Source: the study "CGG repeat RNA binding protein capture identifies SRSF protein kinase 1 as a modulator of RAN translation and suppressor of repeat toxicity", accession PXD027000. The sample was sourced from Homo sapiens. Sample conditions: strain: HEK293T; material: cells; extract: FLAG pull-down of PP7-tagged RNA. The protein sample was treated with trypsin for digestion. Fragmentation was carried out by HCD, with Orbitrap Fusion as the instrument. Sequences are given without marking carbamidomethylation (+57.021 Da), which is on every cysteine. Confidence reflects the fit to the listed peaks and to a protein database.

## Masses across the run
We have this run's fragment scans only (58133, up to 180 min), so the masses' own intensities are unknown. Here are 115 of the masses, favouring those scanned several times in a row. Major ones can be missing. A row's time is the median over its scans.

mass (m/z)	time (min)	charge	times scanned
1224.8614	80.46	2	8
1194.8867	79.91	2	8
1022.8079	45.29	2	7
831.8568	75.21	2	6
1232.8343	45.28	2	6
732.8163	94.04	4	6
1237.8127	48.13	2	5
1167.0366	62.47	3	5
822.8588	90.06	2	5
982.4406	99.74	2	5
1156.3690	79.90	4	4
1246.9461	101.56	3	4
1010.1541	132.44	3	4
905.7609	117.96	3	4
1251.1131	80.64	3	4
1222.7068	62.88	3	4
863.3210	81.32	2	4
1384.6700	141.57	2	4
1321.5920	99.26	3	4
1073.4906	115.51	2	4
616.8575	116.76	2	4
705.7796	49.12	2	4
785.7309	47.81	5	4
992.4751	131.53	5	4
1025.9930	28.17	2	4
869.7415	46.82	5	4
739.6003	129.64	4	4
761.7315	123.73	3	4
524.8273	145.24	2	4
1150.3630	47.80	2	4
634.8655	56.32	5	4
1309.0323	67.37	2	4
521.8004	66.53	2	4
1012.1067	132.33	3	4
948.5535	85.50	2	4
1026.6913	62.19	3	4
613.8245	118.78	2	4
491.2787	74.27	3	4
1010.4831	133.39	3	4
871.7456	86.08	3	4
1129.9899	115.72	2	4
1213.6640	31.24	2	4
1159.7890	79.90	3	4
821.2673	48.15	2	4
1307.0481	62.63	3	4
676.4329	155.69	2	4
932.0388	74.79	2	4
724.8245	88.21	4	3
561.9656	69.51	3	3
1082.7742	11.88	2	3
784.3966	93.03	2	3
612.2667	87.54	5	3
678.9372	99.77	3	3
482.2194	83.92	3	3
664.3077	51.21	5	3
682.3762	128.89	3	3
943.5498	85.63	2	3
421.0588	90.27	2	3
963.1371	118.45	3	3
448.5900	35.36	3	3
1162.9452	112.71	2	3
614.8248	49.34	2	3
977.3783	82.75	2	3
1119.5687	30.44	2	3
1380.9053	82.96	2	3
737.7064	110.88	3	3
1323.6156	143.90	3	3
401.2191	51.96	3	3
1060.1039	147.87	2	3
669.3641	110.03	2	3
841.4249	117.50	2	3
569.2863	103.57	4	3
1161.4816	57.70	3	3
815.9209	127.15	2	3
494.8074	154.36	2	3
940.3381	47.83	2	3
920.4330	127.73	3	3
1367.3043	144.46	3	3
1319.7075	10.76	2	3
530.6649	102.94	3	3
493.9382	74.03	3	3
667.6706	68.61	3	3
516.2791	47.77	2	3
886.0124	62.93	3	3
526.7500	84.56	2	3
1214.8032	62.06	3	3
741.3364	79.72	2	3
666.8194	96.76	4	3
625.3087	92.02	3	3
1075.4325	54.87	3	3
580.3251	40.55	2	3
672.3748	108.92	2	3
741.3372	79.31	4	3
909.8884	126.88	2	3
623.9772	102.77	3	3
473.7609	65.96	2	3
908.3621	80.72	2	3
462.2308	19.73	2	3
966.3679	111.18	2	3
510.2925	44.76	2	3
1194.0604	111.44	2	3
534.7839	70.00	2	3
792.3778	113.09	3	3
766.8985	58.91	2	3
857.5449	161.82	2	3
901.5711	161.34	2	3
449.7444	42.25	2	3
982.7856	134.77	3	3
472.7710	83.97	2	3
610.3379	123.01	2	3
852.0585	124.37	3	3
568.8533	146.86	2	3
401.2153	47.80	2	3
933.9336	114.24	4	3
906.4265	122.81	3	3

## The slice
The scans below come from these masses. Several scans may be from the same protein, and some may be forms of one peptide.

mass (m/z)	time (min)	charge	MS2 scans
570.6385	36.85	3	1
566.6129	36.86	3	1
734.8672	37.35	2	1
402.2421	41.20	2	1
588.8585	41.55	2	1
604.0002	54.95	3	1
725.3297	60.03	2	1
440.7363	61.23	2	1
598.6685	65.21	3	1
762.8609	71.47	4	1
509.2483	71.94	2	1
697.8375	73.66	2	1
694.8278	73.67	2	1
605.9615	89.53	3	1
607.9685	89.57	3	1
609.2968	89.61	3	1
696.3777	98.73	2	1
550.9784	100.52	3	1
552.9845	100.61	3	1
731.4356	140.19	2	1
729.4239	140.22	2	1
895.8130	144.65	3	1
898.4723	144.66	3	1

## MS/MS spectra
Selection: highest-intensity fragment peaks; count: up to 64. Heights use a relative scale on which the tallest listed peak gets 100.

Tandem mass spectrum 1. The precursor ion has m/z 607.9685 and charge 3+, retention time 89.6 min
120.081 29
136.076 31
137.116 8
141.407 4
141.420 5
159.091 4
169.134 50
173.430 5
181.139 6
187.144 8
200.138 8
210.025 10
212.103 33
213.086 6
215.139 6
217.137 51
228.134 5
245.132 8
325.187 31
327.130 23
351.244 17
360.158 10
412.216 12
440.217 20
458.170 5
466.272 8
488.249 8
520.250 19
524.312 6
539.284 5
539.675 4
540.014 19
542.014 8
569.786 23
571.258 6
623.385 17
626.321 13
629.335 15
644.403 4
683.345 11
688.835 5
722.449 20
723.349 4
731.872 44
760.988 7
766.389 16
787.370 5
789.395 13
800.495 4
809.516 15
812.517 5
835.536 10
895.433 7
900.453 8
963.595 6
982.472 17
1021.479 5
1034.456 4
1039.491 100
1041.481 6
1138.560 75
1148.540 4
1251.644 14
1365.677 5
Proposed sequence: IMDPNIVGSEHYDVAR[Label:13C(6)], firm
Peak labels: y_9 1039.491, y_10 1138.560, a_2 217.137, y_13++ 731.872, int(PN) 212.103, immonium Y 136.076, int(PNI) 325.187, int(DPN) 327.130, y_10++ 569.786, int(DPNI) 440.217, y_9++ 520.250, y_8 982.472, y_3 351.244, y_6 766.389, y_5 629.335, y_11 1251.644, y_14++ 789.395, y_11++ 626.321, y_12++ 683.345, b_3 360.158, int(NI-CO) 200.138, b_2 245.132, y_13+++ 488.249, y_4 466.272, y_7 895.433, int(DP) 213.086, b_5 571.258, y_1 181.139, int(NI) 228.134, y_9-H2O 1021.479, y_12 1365.677, int(MDPN) 458.170

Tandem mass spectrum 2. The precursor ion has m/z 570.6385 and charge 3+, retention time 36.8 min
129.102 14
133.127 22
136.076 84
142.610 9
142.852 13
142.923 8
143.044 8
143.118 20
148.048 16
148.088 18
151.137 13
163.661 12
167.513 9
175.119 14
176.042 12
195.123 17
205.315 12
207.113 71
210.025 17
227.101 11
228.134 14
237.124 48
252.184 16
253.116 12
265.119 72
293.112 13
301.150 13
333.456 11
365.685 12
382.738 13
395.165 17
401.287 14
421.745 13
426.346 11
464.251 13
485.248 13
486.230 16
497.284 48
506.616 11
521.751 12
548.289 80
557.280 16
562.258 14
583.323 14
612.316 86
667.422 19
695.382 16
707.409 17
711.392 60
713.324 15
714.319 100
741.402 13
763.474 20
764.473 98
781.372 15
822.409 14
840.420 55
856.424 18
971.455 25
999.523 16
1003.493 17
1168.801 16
Proposed sequence: K[Label:2H(4)]K[Label:2H(4)]DPETYEVDSGTTK[Label:2H(4)], firm
Peak labels: y_13-H2O++ 714.319, y_6 612.316, immonium Y 136.076, y_7 711.392, y_8 840.420, y_5 497.284, b_2++ 133.127, b_6 707.409, y_9 1003.493, b_8 999.523, y_2 252.184, y_8-H2O 822.409, y_1 151.137

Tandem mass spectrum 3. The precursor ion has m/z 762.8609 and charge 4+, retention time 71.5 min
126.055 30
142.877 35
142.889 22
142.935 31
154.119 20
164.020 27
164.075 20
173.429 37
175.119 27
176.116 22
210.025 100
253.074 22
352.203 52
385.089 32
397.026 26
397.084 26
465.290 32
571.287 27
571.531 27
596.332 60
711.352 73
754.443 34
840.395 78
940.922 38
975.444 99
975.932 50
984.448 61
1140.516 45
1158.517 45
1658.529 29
Proposed sequence: K[Label:2H(4)]LTDTSK[Label:2H(4)]DEENHEESESLQEDMLGNR[Label:13C(6)], good
Peak labels: b_17-H2O++ 975.444, y_7 840.395, y_6 711.352, b_17++ 984.448, y_5 596.332, y_3 352.203, b_17-NH3++ 975.932, b_16++ 940.922, y_4 465.290

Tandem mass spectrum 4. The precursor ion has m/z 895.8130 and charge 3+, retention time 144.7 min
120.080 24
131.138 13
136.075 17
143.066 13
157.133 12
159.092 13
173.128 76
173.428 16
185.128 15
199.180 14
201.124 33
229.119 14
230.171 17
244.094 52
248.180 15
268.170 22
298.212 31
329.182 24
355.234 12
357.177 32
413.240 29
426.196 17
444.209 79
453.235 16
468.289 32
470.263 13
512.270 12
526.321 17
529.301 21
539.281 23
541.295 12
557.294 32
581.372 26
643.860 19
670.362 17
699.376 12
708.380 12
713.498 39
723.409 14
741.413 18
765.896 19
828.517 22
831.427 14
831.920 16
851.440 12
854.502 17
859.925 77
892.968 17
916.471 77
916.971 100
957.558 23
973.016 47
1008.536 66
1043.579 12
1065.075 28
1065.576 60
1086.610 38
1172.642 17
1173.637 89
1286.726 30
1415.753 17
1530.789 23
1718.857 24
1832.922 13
Proposed sequence: SLQDIIAILGMDELSEEDK[Label:2H(4)]LTVSR[Label:13C(6)], firm
Peak labels: y_16++ 13C 916.971, y_10 1173.637, b_4 444.209, y_16++ 916.471, y_15++ 859.925, a_2 173.128, y_18++ 1008.536, y_19++ 13C 1065.576, int(QD) 244.094, y_17++ 973.016, y_6 713.498, y_9 1086.610, b_2 201.124, int(LQD) 357.177, y_4 468.289, b_5 557.294, int(IIA) 298.212, y_11 1286.726, int(DIIA) 413.240, y_19++ 1065.075, y_5 581.372, y_15 1718.857, b_3 329.182, y_8 957.558, b_5-H2O 539.281, y_13 1530.789, y_2 268.170, y_7 828.517, a_5 529.301, y_13++ 765.896, y_11++ 643.860, b_7 741.413, b_4-H2O 426.196, y_12 1415.753, b_8 854.502, int(IA) 185.128, b_7-H2O 723.409, y_14++ 831.427, int(DI) 229.119, int(LQDI) 470.263, y_12++ 708.380, int(AILG) 355.234, y_12-H2O++ 699.376, int(IA-CO) 157.133

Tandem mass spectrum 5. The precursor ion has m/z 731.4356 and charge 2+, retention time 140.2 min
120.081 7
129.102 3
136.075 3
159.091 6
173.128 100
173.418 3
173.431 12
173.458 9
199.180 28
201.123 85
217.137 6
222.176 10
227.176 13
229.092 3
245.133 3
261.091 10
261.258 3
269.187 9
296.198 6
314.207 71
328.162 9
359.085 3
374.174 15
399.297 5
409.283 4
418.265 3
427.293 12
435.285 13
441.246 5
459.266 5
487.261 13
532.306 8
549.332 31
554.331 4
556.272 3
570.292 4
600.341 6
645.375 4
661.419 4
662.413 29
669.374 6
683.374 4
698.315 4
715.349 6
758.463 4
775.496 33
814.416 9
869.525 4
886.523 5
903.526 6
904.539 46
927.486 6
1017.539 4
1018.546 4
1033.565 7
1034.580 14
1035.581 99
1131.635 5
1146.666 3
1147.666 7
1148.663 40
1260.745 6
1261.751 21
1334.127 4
Proposed sequence: TVLIMELINNVAK[Label:2H(4)], firm
Peak labels: a_2 173.128, y_9 1035.581, b_2 201.123, b_3 314.207, y_8 904.539, y_10 1148.663, y_7 775.496, y_5 549.332, y_6 662.413, int(LI-CO) 199.180, y_11 1261.751, int(IME) 374.174, int(LIME) 487.261, y_4 435.285, int(LI) 227.176, b_4 427.293, int(ME) 261.091, y_2 222.176, int(NNV) 328.162, y_5-NH3 532.306, int(IM-CO) 217.137, b_3-H2O 296.198, int(INNV) 441.246, a_4 399.297, y_8-H2O 886.523, y_10-NH3 1131.635, b_4-H2O 409.283, y_7-NH3 758.463, y_9-NH3 1018.546, int(NN) 229.092, y_4-NH3 418.265, int(IM) 245.133

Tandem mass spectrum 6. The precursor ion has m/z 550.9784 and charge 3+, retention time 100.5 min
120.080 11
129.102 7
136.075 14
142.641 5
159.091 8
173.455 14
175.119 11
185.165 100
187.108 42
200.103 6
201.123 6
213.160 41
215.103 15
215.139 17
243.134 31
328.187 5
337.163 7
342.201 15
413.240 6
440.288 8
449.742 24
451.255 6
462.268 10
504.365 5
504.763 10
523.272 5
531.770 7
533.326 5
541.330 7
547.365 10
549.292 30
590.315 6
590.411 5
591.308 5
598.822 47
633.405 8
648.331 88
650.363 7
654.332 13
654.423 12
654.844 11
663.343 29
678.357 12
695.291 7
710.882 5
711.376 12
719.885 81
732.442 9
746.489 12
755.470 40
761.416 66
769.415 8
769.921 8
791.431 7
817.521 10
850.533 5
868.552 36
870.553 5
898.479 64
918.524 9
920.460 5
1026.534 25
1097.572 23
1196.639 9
Proposed sequence: LVLEVAQHLGESTVR, firm
Peak labels: a_2 185.165, y_6 648.331, y_13++ 719.885, y_7 761.416, y_8 898.479, y_11++ 598.822, b_2 213.160, int(LE) 243.134, y_10++ 549.292, y_12++ 663.343, y_9 1026.534, y_8++ 449.742, y_10 1097.572, int(LE-CO) 215.139, int(VLE) 342.201, y_12-H2O++ 654.332, y_13-NH3++ 711.376, y_1 175.119, y_9-H2O++ 504.763, y_4 462.268, y_11 1196.639, y_14++ 13C 769.921, y_14++ 769.415, int(AQH) 337.163, int(LEVA) 413.240, y_11-NH3++ 590.315, int(TV) 201.123, int(AQ) 200.103, y_5 591.308, y_13-H2O++ 710.882

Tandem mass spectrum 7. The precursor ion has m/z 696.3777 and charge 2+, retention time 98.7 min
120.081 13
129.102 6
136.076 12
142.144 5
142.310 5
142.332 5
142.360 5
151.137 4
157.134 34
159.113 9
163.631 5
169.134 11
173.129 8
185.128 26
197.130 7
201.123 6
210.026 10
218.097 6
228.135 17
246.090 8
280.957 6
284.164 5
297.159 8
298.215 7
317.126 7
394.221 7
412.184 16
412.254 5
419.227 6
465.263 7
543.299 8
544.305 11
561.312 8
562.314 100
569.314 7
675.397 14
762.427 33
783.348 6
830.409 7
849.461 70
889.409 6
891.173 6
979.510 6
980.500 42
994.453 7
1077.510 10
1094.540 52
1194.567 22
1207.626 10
Proposed sequence: ALINMSSLPAQDK[Label:2H(4)], firm
Peak labels: y_5 562.314, y_8 849.461, y_10 1094.540, y_9 980.500, a_2 157.134, y_7 762.427, b_2 185.128, int(IN) 228.135, int(PAQD) 412.184, y_6 675.397, y_5-H2O 544.305, y_10-NH3 1077.510, y_11 1207.626, int(SL-CO) 173.129, int(NM) 246.090, b_5 543.299, y_3 394.221, b_3 298.215, y_4 465.263, int(SL) 201.123, int(NM-CO) 218.097, b_4 412.254, y_1 151.137

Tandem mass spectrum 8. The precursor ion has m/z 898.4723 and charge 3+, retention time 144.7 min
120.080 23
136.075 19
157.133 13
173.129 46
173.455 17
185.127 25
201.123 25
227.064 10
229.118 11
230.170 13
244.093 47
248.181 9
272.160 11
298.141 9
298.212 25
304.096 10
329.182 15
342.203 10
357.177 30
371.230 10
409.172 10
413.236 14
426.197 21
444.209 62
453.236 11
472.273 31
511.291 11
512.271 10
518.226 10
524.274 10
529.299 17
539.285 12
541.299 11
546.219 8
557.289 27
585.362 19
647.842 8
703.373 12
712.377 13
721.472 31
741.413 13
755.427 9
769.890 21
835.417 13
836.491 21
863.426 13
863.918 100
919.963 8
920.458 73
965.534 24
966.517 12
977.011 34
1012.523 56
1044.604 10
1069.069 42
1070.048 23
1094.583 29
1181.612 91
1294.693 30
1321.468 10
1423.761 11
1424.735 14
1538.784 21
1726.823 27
Against scan 4, the neutral mass is about 7.98 Da heavier. Shared peaks include scan 4's b_2, b_3, b_4, b_5 and b_7. Shifted by that mass: that scan's y_6 to 721.472, y_7 to 836.491, y_8 to 965.534, y_9 to 1094.583, y_10 to 1181.612.
Proposed sequence: SLQDIIAILGMDELSEEDK[Label:13C(6)15N(2)]LTVSR[Label:13C(6)15N(4)], firm
Peak labels: y_15++ 863.918, y_10 1181.612, y_16++ 920.458, b_4 444.209, y_18++ 1012.523, int(QD) 244.093, a_2 173.129, y_19++ 1069.069, y_17++ 977.011, y_4 472.273, y_6 721.472, int(LQD) 357.177, y_11 1294.693, y_9 1094.583, b_5 557.289, y_15 1726.823, int(IIA) 298.212, b_2 201.123, y_1 185.127, y_8 965.534, y_7 836.491, y_13++ 769.890, b_4-H2O 426.197, y_13 1538.784, y_5 585.362, a_5 529.299, b_3 329.182, int(DIIA) 413.236, b_7 741.413, y_12++ 712.377, y_14++ 835.417, y_12-H2O++ 703.373, b_5-H2O 539.285, y_2 272.160, y_12 1423.761, int(DI) 229.118, int(DII) 342.203, y_3 371.230, int(GMD) 304.096, y_11++ 647.842

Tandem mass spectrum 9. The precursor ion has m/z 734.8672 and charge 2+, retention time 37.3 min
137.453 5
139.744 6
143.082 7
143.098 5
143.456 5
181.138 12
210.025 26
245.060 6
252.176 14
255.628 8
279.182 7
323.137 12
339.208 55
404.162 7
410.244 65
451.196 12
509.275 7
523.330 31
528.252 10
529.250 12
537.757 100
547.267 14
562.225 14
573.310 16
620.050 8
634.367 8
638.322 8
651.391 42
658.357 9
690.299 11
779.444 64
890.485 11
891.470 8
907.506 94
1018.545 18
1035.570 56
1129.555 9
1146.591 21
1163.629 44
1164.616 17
Proposed sequence: ASM[Oxidation]QQQQQLASAR[Label:13C(6)], firm
Peak labels: y_8 907.506, y_4 410.244, y_7 779.444, y_9 1035.570, y_3 339.208, y_10 1163.629, y_6 651.391, y_5 523.330, y_10-NH3 1146.591, y_9-NH3 1018.545, y_10-H2O++ 573.310, y_2 252.176, b_5 562.225, y_1 181.138, y_8-NH3 890.485, b_6 690.299, y_6-NH3 634.367, int(M[Oxidation]QQ) 404.162, y_9-H2O++ 509.275

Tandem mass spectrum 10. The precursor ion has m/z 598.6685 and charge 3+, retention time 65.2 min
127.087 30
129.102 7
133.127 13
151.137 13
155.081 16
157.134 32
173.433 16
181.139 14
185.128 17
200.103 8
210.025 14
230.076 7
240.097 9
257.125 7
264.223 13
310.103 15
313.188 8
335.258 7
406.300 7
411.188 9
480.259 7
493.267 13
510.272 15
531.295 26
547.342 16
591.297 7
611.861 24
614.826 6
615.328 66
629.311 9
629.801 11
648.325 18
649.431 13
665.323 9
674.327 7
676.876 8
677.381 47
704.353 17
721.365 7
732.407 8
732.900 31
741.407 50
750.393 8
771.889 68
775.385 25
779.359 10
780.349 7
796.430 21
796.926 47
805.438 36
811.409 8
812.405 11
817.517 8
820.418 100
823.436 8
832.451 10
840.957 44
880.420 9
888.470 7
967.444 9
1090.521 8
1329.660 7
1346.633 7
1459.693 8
Proposed sequence: LAQQMENR[Label:13C(6)]PSVQAALK[Label:2H(4)], firm
Peak labels: y_13++ 741.407, y_14-NH3++ 796.926, y_12++ 677.381, y_15++ 840.957, y_14++ 805.438, a_2 157.134, y_13-NH3++ 732.900, y_11++ 611.861, y_14-H2O++ 796.430, b_2 185.128, y_10++ 547.342, y_1-H2O 133.127, y_1 151.137, y_2 264.223, y_15-NH3++ 832.451, y_13-H2O++ 732.407, y_8 817.517, b_3 313.188, y_3 335.258, y_4 406.300, b_13-H2O++ 721.365

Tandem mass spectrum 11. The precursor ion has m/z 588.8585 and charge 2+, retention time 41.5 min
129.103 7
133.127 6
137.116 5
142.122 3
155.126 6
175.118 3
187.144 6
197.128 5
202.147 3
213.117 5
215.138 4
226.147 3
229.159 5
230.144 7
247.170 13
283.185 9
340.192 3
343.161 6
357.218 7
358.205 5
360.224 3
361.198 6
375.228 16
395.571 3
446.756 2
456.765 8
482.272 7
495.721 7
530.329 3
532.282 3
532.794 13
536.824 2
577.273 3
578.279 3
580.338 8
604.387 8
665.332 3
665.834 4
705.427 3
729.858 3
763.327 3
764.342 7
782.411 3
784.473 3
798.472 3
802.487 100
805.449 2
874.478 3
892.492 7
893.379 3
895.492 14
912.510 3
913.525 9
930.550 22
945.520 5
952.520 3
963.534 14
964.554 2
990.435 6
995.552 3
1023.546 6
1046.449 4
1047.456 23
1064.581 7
Proposed sequence: NK[Label:2H(4)]QPTPVNIR[Label:13C(6)], fair
Peak labels: y_7 802.487, y_8 930.550, b_3 375.228, b_2 247.170, y_8-NH3 913.525, y_5 604.387, precursor-NH3++ 580.338, y_8-H2O++ 456.765, b_2-NH3 230.144, b_3-H2O 357.218, int(PV) 197.128, b_2-H2O 229.159, b_3-NH3 358.205, y_7-H2O 784.473, y_6 705.427

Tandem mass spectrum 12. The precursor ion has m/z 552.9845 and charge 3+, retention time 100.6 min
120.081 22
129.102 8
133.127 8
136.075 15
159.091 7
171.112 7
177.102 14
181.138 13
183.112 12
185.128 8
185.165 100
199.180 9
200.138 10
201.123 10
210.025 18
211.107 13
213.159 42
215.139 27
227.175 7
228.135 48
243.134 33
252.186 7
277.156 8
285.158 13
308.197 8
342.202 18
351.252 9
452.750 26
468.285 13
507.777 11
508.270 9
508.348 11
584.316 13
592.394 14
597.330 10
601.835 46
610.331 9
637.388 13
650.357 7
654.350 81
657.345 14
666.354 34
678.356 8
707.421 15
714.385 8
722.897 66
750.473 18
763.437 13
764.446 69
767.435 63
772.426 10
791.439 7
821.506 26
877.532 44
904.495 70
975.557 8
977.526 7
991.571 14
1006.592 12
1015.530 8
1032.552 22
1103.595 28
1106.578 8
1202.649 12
Compared with scan 6, this peptide measures about 6.02 Da heavier. Shared peaks include that scan's b_2. Moved by the same mass: scan 6's y_1 to 181.138, y_4 to 468.285, y_5 to 597.330, y_6 to 654.350, y_7 to 767.435.
Proposed sequence: LVLEVAQHLGESTVR[Label:13C(6)], firm
Peak labels: a_2 185.165, y_6 654.350, y_8 904.495, y_13++ 722.897, y_7 767.435, y_11++ 601.835, b_2 213.159, y_12++ 666.354, int(LE) 243.134, y_10 1103.595, int(LE-CO) 215.139, y_8++ 452.750, y_9 1032.552, int(VLE) 342.202, y_12-H2O++ 657.345, y_4 468.285, y_1 181.138, y_11 1202.649, int(TV-H2O) 183.112, y_9-H2O++ 507.777, int(TV) 201.123, y_14++ 772.426, y_5 597.330, y_9-NH3++ 508.270, y_9-NH3 1015.530, y_13-NH3++ 714.385, int(VA) 171.112

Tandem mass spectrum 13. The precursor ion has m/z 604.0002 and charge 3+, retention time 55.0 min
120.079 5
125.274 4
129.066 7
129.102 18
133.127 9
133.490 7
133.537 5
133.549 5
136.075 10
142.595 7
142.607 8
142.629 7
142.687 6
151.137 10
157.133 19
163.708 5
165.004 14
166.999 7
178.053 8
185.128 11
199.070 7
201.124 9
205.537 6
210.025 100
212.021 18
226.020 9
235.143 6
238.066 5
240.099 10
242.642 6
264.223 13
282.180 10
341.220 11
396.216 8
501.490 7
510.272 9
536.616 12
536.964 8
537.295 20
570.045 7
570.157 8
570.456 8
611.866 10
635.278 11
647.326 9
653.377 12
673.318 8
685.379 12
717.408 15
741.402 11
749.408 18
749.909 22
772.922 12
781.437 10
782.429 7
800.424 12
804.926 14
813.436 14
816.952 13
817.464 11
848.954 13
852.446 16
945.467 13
Relative to scan 10, the neutral mass is about 16.00 Da heavier. The peaks in common include scan 10's b_2, y_1, y_2 and y_11++. Shifted by that mass, divided by the ion's charge: that scan's y_12++ to 685.379, y_13++ to 749.408, y_14++ to 813.436, y_15++ to 848.954.
Proposed sequence: LAQQM[Oxidation]ENR[Label:13C(6)]PSVQAALK[Label:2H(4)], good
Peak labels: y_13++ 13C 749.909, a_2 157.133, y_13++ 749.408, y_13-CH4SO++ 717.408, y_14++ 813.436, y_14-NH3++ 804.926, y_15++ 848.954, y_15-CH4SO++ 816.952, y_2 264.223, y_12++ 685.379, y_12-CH4SO++ 653.377, b_2 185.128, y_14-CH4SO++ 781.437, y_11++ 611.866, y_1 151.137, y_1-H2O 133.127

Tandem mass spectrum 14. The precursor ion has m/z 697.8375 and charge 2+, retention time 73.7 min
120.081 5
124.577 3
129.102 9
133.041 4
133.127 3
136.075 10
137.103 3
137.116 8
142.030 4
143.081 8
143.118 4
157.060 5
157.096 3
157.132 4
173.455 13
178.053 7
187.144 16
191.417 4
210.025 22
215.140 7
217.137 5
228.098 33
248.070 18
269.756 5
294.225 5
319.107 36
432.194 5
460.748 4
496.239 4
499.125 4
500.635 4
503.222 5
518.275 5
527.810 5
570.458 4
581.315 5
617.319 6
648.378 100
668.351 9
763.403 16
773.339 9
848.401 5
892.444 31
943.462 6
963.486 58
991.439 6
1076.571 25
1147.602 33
Proposed sequence: SCALAEDPQELR[Label:13C(6)], firm
Peak labels: y_5 648.378, y_8 963.486, b_3 319.107, y_10 1147.602, y_7 892.444, y_9 1076.571, b_2 248.070, y_6 763.403, b_4 432.194, b_5 503.222, y_2 294.225

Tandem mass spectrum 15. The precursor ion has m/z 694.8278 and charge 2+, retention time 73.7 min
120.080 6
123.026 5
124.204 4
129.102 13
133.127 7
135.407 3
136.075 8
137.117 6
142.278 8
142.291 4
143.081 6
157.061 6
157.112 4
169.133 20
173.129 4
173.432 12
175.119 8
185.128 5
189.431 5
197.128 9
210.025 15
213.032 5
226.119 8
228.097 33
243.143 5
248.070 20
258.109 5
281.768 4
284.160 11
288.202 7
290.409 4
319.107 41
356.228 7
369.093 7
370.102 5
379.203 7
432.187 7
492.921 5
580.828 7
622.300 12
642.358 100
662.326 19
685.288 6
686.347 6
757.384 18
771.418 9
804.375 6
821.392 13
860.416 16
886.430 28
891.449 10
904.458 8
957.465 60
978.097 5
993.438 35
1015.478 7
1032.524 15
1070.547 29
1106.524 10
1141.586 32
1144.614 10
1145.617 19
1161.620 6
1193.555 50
Against scan 14, this peptide measures about 6.02 Da lighter. Recurring here: that scan's b_2, b_3 and b_4. Moved by the same mass: scan 14's y_2 to 288.202, y_5 to 642.358, y_6 to 757.384, y_7 to 886.430, y_8 to 957.465.
Proposed sequence: SCALAEDPQELR, firm
Peak labels: y_5 642.358, y_8 957.465, b_3 319.107, y_10 1141.586, y_9 1070.547, y_7 886.430, b_2 248.070, y_6 757.384, y_1 175.119, int(PQ) 226.119, y_2 288.202, b_4 432.187, int(QE) 258.109, int(AL) 185.128

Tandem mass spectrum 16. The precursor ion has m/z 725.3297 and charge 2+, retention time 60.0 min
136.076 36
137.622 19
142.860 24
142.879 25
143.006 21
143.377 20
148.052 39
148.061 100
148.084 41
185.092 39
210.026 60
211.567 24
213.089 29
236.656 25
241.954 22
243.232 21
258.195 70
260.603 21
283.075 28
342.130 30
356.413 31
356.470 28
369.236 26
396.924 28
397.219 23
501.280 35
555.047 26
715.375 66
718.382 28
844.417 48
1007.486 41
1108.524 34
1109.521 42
Proposed sequence: DPETYEVDSGTTK[Label:13C(6)15N(2)], firm
Peak labels: y_7 715.375, y_8 844.417, y_10 13C 1109.521, y_9 1007.486, a_2 185.092, immonium Y 136.076, y_5 501.280, y_10 1108.524, b_3 342.130, b_2 213.089, y_4-NH3 397.219

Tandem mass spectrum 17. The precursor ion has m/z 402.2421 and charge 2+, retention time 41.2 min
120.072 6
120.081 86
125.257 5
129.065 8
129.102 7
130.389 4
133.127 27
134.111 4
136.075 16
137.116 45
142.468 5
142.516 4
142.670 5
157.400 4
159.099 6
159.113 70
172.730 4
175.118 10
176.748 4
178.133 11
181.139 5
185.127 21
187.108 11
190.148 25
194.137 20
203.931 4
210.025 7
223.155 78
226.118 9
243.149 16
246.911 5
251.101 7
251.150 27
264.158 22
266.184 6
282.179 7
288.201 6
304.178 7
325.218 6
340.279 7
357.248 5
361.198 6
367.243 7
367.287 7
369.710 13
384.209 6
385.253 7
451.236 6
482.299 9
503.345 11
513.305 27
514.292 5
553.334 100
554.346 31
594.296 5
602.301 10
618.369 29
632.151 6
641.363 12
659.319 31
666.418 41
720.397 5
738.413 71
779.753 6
Proposed sequence: HIALSPR[Label:13C(6)15N(4)], firm
Peak labels: y_5 553.334, a_2 223.155, y_6 666.418, b_2 251.150, y_1 185.127, y_4 482.299, y_2 282.179, b_3-H2O 304.178

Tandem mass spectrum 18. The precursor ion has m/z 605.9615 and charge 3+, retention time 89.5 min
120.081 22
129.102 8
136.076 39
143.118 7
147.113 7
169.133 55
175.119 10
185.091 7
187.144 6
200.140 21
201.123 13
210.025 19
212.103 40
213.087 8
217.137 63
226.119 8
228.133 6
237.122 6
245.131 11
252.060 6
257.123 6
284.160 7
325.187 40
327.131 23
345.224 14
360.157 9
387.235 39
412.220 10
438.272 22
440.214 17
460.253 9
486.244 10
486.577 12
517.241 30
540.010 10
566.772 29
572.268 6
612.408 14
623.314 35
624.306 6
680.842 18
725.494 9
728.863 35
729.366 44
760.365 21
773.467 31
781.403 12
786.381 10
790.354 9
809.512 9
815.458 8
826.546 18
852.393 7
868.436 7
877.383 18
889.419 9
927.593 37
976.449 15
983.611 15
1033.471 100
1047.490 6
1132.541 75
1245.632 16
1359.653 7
Relative to scan 1, the neutral mass is about 6.02 Da lighter. Shared peaks include that scan's b_2 and b_3. Moved by the same mass: scan 1's y_1 to 175.119, y_3 to 345.224, y_4 to 460.253, y_5 to 623.314, y_6 to 760.365.
Proposed sequence: IMDPNIVGSEHYDVAR, firm
Peak labels: y_9 1033.471, y_10 1132.541, a_2 217.137, y_13++ 13C 729.366, int(PNI) 325.187, int(PN) 212.103, immonium Y 136.076, y_5 623.314, y_13++ 728.863, y_9++ 517.241, y_10++ 566.772, int(DPN) 327.131, int(NI-CO) 200.140, y_6 760.365, int(DPNI) 440.214, y_11 1245.632, y_8 976.449, y_3 345.224, y_13+++ 13C 486.577, b_2 245.131, y_14++ 786.381, y_13+++ 486.244, y_1 175.119, y_4 460.253, b_3 360.157, y_7 889.419, int(DP) 213.087, int(DP-CO) 185.091, y_12 1359.653, int(NI) 228.133

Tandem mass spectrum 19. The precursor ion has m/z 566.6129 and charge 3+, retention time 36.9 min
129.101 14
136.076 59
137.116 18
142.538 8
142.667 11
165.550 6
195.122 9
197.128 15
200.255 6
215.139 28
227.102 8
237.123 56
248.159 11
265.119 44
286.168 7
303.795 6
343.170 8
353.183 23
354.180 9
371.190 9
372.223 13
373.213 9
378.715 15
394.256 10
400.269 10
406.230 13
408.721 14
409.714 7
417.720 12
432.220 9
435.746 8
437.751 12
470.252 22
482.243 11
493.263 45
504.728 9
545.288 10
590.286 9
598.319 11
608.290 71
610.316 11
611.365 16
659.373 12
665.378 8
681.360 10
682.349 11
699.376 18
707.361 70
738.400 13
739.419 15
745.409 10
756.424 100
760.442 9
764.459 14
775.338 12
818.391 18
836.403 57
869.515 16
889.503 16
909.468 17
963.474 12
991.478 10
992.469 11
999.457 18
Proposed sequence: KKDPETYEVDSGTTK, firm
Peak labels: y_6 608.290, y_7 707.361, immonium Y 136.076, y_8 836.403, y_5 493.263, b_6 699.376, y_9 999.457, y_8-H2O 818.391, b_2++ 129.101, y_4 406.230, b_3 372.223, a_8 963.474, b_5 598.319, y_2 248.159, b_6-NH3 682.349, b_6-H2O 681.360, b_8 991.478, y_6-H2O 590.286, y_7++ 354.180

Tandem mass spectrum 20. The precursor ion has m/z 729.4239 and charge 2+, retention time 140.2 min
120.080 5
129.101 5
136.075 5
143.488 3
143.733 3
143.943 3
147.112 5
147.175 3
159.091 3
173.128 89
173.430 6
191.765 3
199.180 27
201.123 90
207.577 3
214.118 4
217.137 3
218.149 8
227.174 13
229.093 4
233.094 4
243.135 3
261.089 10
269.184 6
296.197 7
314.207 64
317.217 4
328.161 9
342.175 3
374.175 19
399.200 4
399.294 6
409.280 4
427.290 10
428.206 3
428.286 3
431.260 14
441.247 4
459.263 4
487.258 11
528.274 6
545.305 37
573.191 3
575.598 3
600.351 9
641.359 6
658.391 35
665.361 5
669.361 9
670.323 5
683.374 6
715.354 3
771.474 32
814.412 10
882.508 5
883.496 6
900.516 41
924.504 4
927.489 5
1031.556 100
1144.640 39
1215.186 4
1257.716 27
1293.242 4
Compared with scan 5, this peptide measures about 4.02 Da lighter. Shared peaks include scan 5's b_2, b_3 and b_4. Shifted by that mass: scan 5's y_2 to 218.149, y_4 to 431.260, y_5 to 545.305, y_6 to 658.391, y_7 to 771.474.
Proposed sequence: TVLIMELINNVAK, firm
Peak labels: y_9 1031.556, b_2 201.123, a_2 173.128, b_3 314.207, y_8 900.516, y_10 1144.640, y_5 545.305, y_6 658.391, y_7 771.474, y_11 1257.716, int(LI-CO) 199.180, int(IME) 374.175, y_4 431.260, int(LI) 227.174, int(LIME) 487.258, b_4 427.290, int(ME) 261.089, b_6-H2O 669.361, int(NNV) 328.161, y_2 218.149, b_3-H2O 296.197, y_6-NH3 641.359, a_4 399.294, y_5-NH3 528.274, y_8-NH3 883.496, y_1-H2O 129.101, y_8-H2O 882.508, y_1 147.112, int(NNVA) 399.200, y_3 317.217, int(NN) 229.093, int(NV) 214.118, int(INNV) 441.247, b_4-H2O 409.280, int(ME-CO) 233.094, int(INN) 342.175, int(EL) 243.135

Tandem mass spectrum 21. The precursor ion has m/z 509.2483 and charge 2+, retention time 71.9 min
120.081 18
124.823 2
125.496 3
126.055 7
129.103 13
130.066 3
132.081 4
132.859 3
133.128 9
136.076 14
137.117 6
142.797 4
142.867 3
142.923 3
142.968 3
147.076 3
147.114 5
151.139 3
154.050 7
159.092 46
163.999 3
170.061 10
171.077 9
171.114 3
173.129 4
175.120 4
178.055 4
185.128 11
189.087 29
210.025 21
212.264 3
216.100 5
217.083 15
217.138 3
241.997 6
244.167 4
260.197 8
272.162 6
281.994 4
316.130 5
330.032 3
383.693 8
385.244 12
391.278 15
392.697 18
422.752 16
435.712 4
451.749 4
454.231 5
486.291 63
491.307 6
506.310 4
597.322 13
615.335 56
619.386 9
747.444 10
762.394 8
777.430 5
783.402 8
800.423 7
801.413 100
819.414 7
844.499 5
Proposed sequence: SEWETLSR[Label:13C(6)15N(4)], firm
Peak labels: y_6 801.413, y_4 486.291, y_5 615.335, immonium W 159.092, a_2 189.087, y_6-NH3++ 392.697, b_2 217.083, y_5-H2O 597.322, y_3 385.244, y_1 185.128, y_6-H2O 783.402, y_2 272.162, int(EW) 316.130

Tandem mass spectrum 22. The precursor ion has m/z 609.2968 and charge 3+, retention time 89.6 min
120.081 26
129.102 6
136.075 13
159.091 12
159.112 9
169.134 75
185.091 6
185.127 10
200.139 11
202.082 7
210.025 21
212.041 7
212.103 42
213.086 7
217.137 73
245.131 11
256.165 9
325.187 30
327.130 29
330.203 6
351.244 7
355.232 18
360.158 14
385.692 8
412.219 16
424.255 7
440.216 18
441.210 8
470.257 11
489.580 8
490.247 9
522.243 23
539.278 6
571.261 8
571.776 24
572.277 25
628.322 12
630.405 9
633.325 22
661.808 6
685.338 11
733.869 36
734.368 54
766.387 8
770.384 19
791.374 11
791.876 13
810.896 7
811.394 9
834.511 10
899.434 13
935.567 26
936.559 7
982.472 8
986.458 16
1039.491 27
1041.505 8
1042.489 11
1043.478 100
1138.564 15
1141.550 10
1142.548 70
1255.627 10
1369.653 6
Relative to scan 18, this peptide measures about 10.01 Da heavier. The peaks in common include that scan's b_2 and b_3. Moved by the same mass: scan 18's y_1 to 185.127, y_3 to 355.232, y_4 to 470.257, y_5 to 633.325, y_6 to 770.384.
Proposed sequence: IMDPNIVGSEHYDVAR[Label:13C(6)15N(4)], firm
Peak labels: y_9 1043.478, a_2 217.137, y_10 1142.548, y_13++ 13C 734.368, int(PN) 212.103, y_13++ 733.869, int(PNI) 325.187, int(DPN) 327.130, b_10-NH3 1039.491, y_10++ 13C 572.277, y_10++ 571.776, y_9++ 522.243, y_5 633.325, y_6 770.384, int(DPNI) 440.216, y_3 355.232, y_8 986.458, b_3 360.158, y_14++ 13C 791.876, y_7 899.434, immonium Y 136.075, y_11++ 628.322, b_2 245.131, y_4 470.257, y_14++ 791.374, y_12++ 685.338, y_1 185.127, y_11 1255.627, y_2 256.165, b_5 571.261, b_7-NH3 766.387, y_7-H2O++ 441.210, y_6++ 385.692, y_13+++ 489.580, int(PNIV) 424.255, int(DP) 213.086, y_12 1369.653, int(DP-CO) 185.091

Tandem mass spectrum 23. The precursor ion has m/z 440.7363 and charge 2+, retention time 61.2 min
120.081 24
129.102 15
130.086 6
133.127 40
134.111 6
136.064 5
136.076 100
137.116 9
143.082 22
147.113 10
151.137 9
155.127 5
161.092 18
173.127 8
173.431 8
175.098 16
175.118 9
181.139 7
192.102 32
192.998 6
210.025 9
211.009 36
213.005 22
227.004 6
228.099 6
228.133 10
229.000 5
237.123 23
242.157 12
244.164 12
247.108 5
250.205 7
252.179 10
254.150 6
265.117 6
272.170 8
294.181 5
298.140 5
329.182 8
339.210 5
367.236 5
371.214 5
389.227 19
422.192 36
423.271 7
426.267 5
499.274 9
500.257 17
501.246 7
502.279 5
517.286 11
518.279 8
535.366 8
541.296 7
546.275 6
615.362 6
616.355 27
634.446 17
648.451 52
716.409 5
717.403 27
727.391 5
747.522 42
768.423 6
Proposed sequence: YTVQFSK[Label:13C(6)15N(2)], firm
Peak labels: immonium Y 136.076, y_5 616.355, y_6 717.403, immonium F 120.081, a_2 237.123, y_3 389.227, y_4-NH3 500.257, y_2 242.157, y_4 517.286, y_1-H2O 137.116, y_4-H2O 499.274, int(TVQ) 329.182, b_2 265.117, y_1 155.127, b_2-H2O 247.108, y_3-H2O 371.214

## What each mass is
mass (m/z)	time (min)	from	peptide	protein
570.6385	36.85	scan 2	K[Label:2H(4)]K[Label:2H(4)]DPETYEVDSGTTK[Label:2H(4)]	POLR1F
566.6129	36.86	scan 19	KKDPETYEVDSGTTK	POLR1F
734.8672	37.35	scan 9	ASM[Oxidation]QQQQQLASAR[Label:13C(6)]	CHTOP
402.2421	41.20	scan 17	HIALSPR[Label:13C(6)15N(4)]	POLR1F (or a close relative)
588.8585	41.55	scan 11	NK[Label:2H(4)]QPTPVNIR[Label:13C(6)] (uncertain)	CHTOP, if the peptide is right
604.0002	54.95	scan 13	LAQQM[Oxidation]ENR[Label:13C(6)]PSVQAALK[Label:2H(4)]	CHTOP
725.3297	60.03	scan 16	DPETYEVDSGTTK[Label:13C(6)15N(2)]	POLR1F
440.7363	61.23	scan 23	YTVQFSK[Label:13C(6)15N(2)]	CCAR1
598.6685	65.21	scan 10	LAQQMENR[Label:13C(6)]PSVQAALK[Label:2H(4)]	CHTOP
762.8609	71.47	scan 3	K[Label:2H(4)]LTDTSK[Label:2H(4)]DEENHEESESLQEDMLGNR[Label:13C(6)]	CCAR1
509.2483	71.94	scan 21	SEWETLSR[Label:13C(6)15N(4)]	CCAR1
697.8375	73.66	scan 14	SCALAEDPQELR[Label:13C(6)]	CCAR1
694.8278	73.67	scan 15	SCALAEDPQELR	CCAR1
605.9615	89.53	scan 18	IMDPNIVGSEHYDVAR	ATP5F1B
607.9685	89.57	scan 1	IMDPNIVGSEHYDVAR[Label:13C(6)]	ATP5F1B
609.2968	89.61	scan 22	IMDPNIVGSEHYDVAR[Label:13C(6)15N(4)]	ATP5F1B
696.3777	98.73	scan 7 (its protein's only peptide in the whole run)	ALINMSSLPAQDK[Label:2H(4)]	NCBP3 (rests on one peptide)
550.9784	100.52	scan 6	LVLEVAQHLGESTVR	ATP5F1B
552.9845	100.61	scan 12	LVLEVAQHLGESTVR[Label:13C(6)]	ATP5F1B
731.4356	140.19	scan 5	TVLIMELINNVAK[Label:2H(4)]	ATP5F1B
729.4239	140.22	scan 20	TVLIMELINNVAK	ATP5F1B
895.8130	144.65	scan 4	SLQDIIAILGMDELSEEDK[Label:2H(4)]LTVSR[Label:13C(6)]	ATP5F1B
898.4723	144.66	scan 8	SLQDIIAILGMDELSEEDK[Label:13C(6)15N(2)]LTVSR[Label:13C(6)15N(4)]	ATP5F1B

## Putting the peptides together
- Scans 1, 4, 5, 6, 8, 12, 18, 20 and 22: 4 peptides of ATP synthase F(1) complex subunit beta, mitochondrial (ATP5F1B, P06576). These scans cover residues 95-109, 213-225, 407-422 and 433-456 of its 529 residues.
- Scans 2, 16, 17 and 19: 3 peptides of DNA-directed RNA polymerase I subunit RPA43 (POLR1F, Q3B726). These scans cover residues 56-62 and 232-246 of its 338 residues. 1 of the peptides could also come from a close relative.
- Scans 3, 14, 15, 21 and 23: 4 peptides of Cell division cycle and apoptosis regulator protein 1 (CCAR1, Q8IX12). These scans cover residues 362-368, 464-475, 584-591 and 978-1003 of its 1150 residues.
- Scans 9, 10 and 13: 2 peptides of Chromatin target of PRMT1 protein (CHTOP, Q9Y3Y2). These scans cover residues 39-51 and 55-70 of its 248 residues. Scan 11 may belong here too.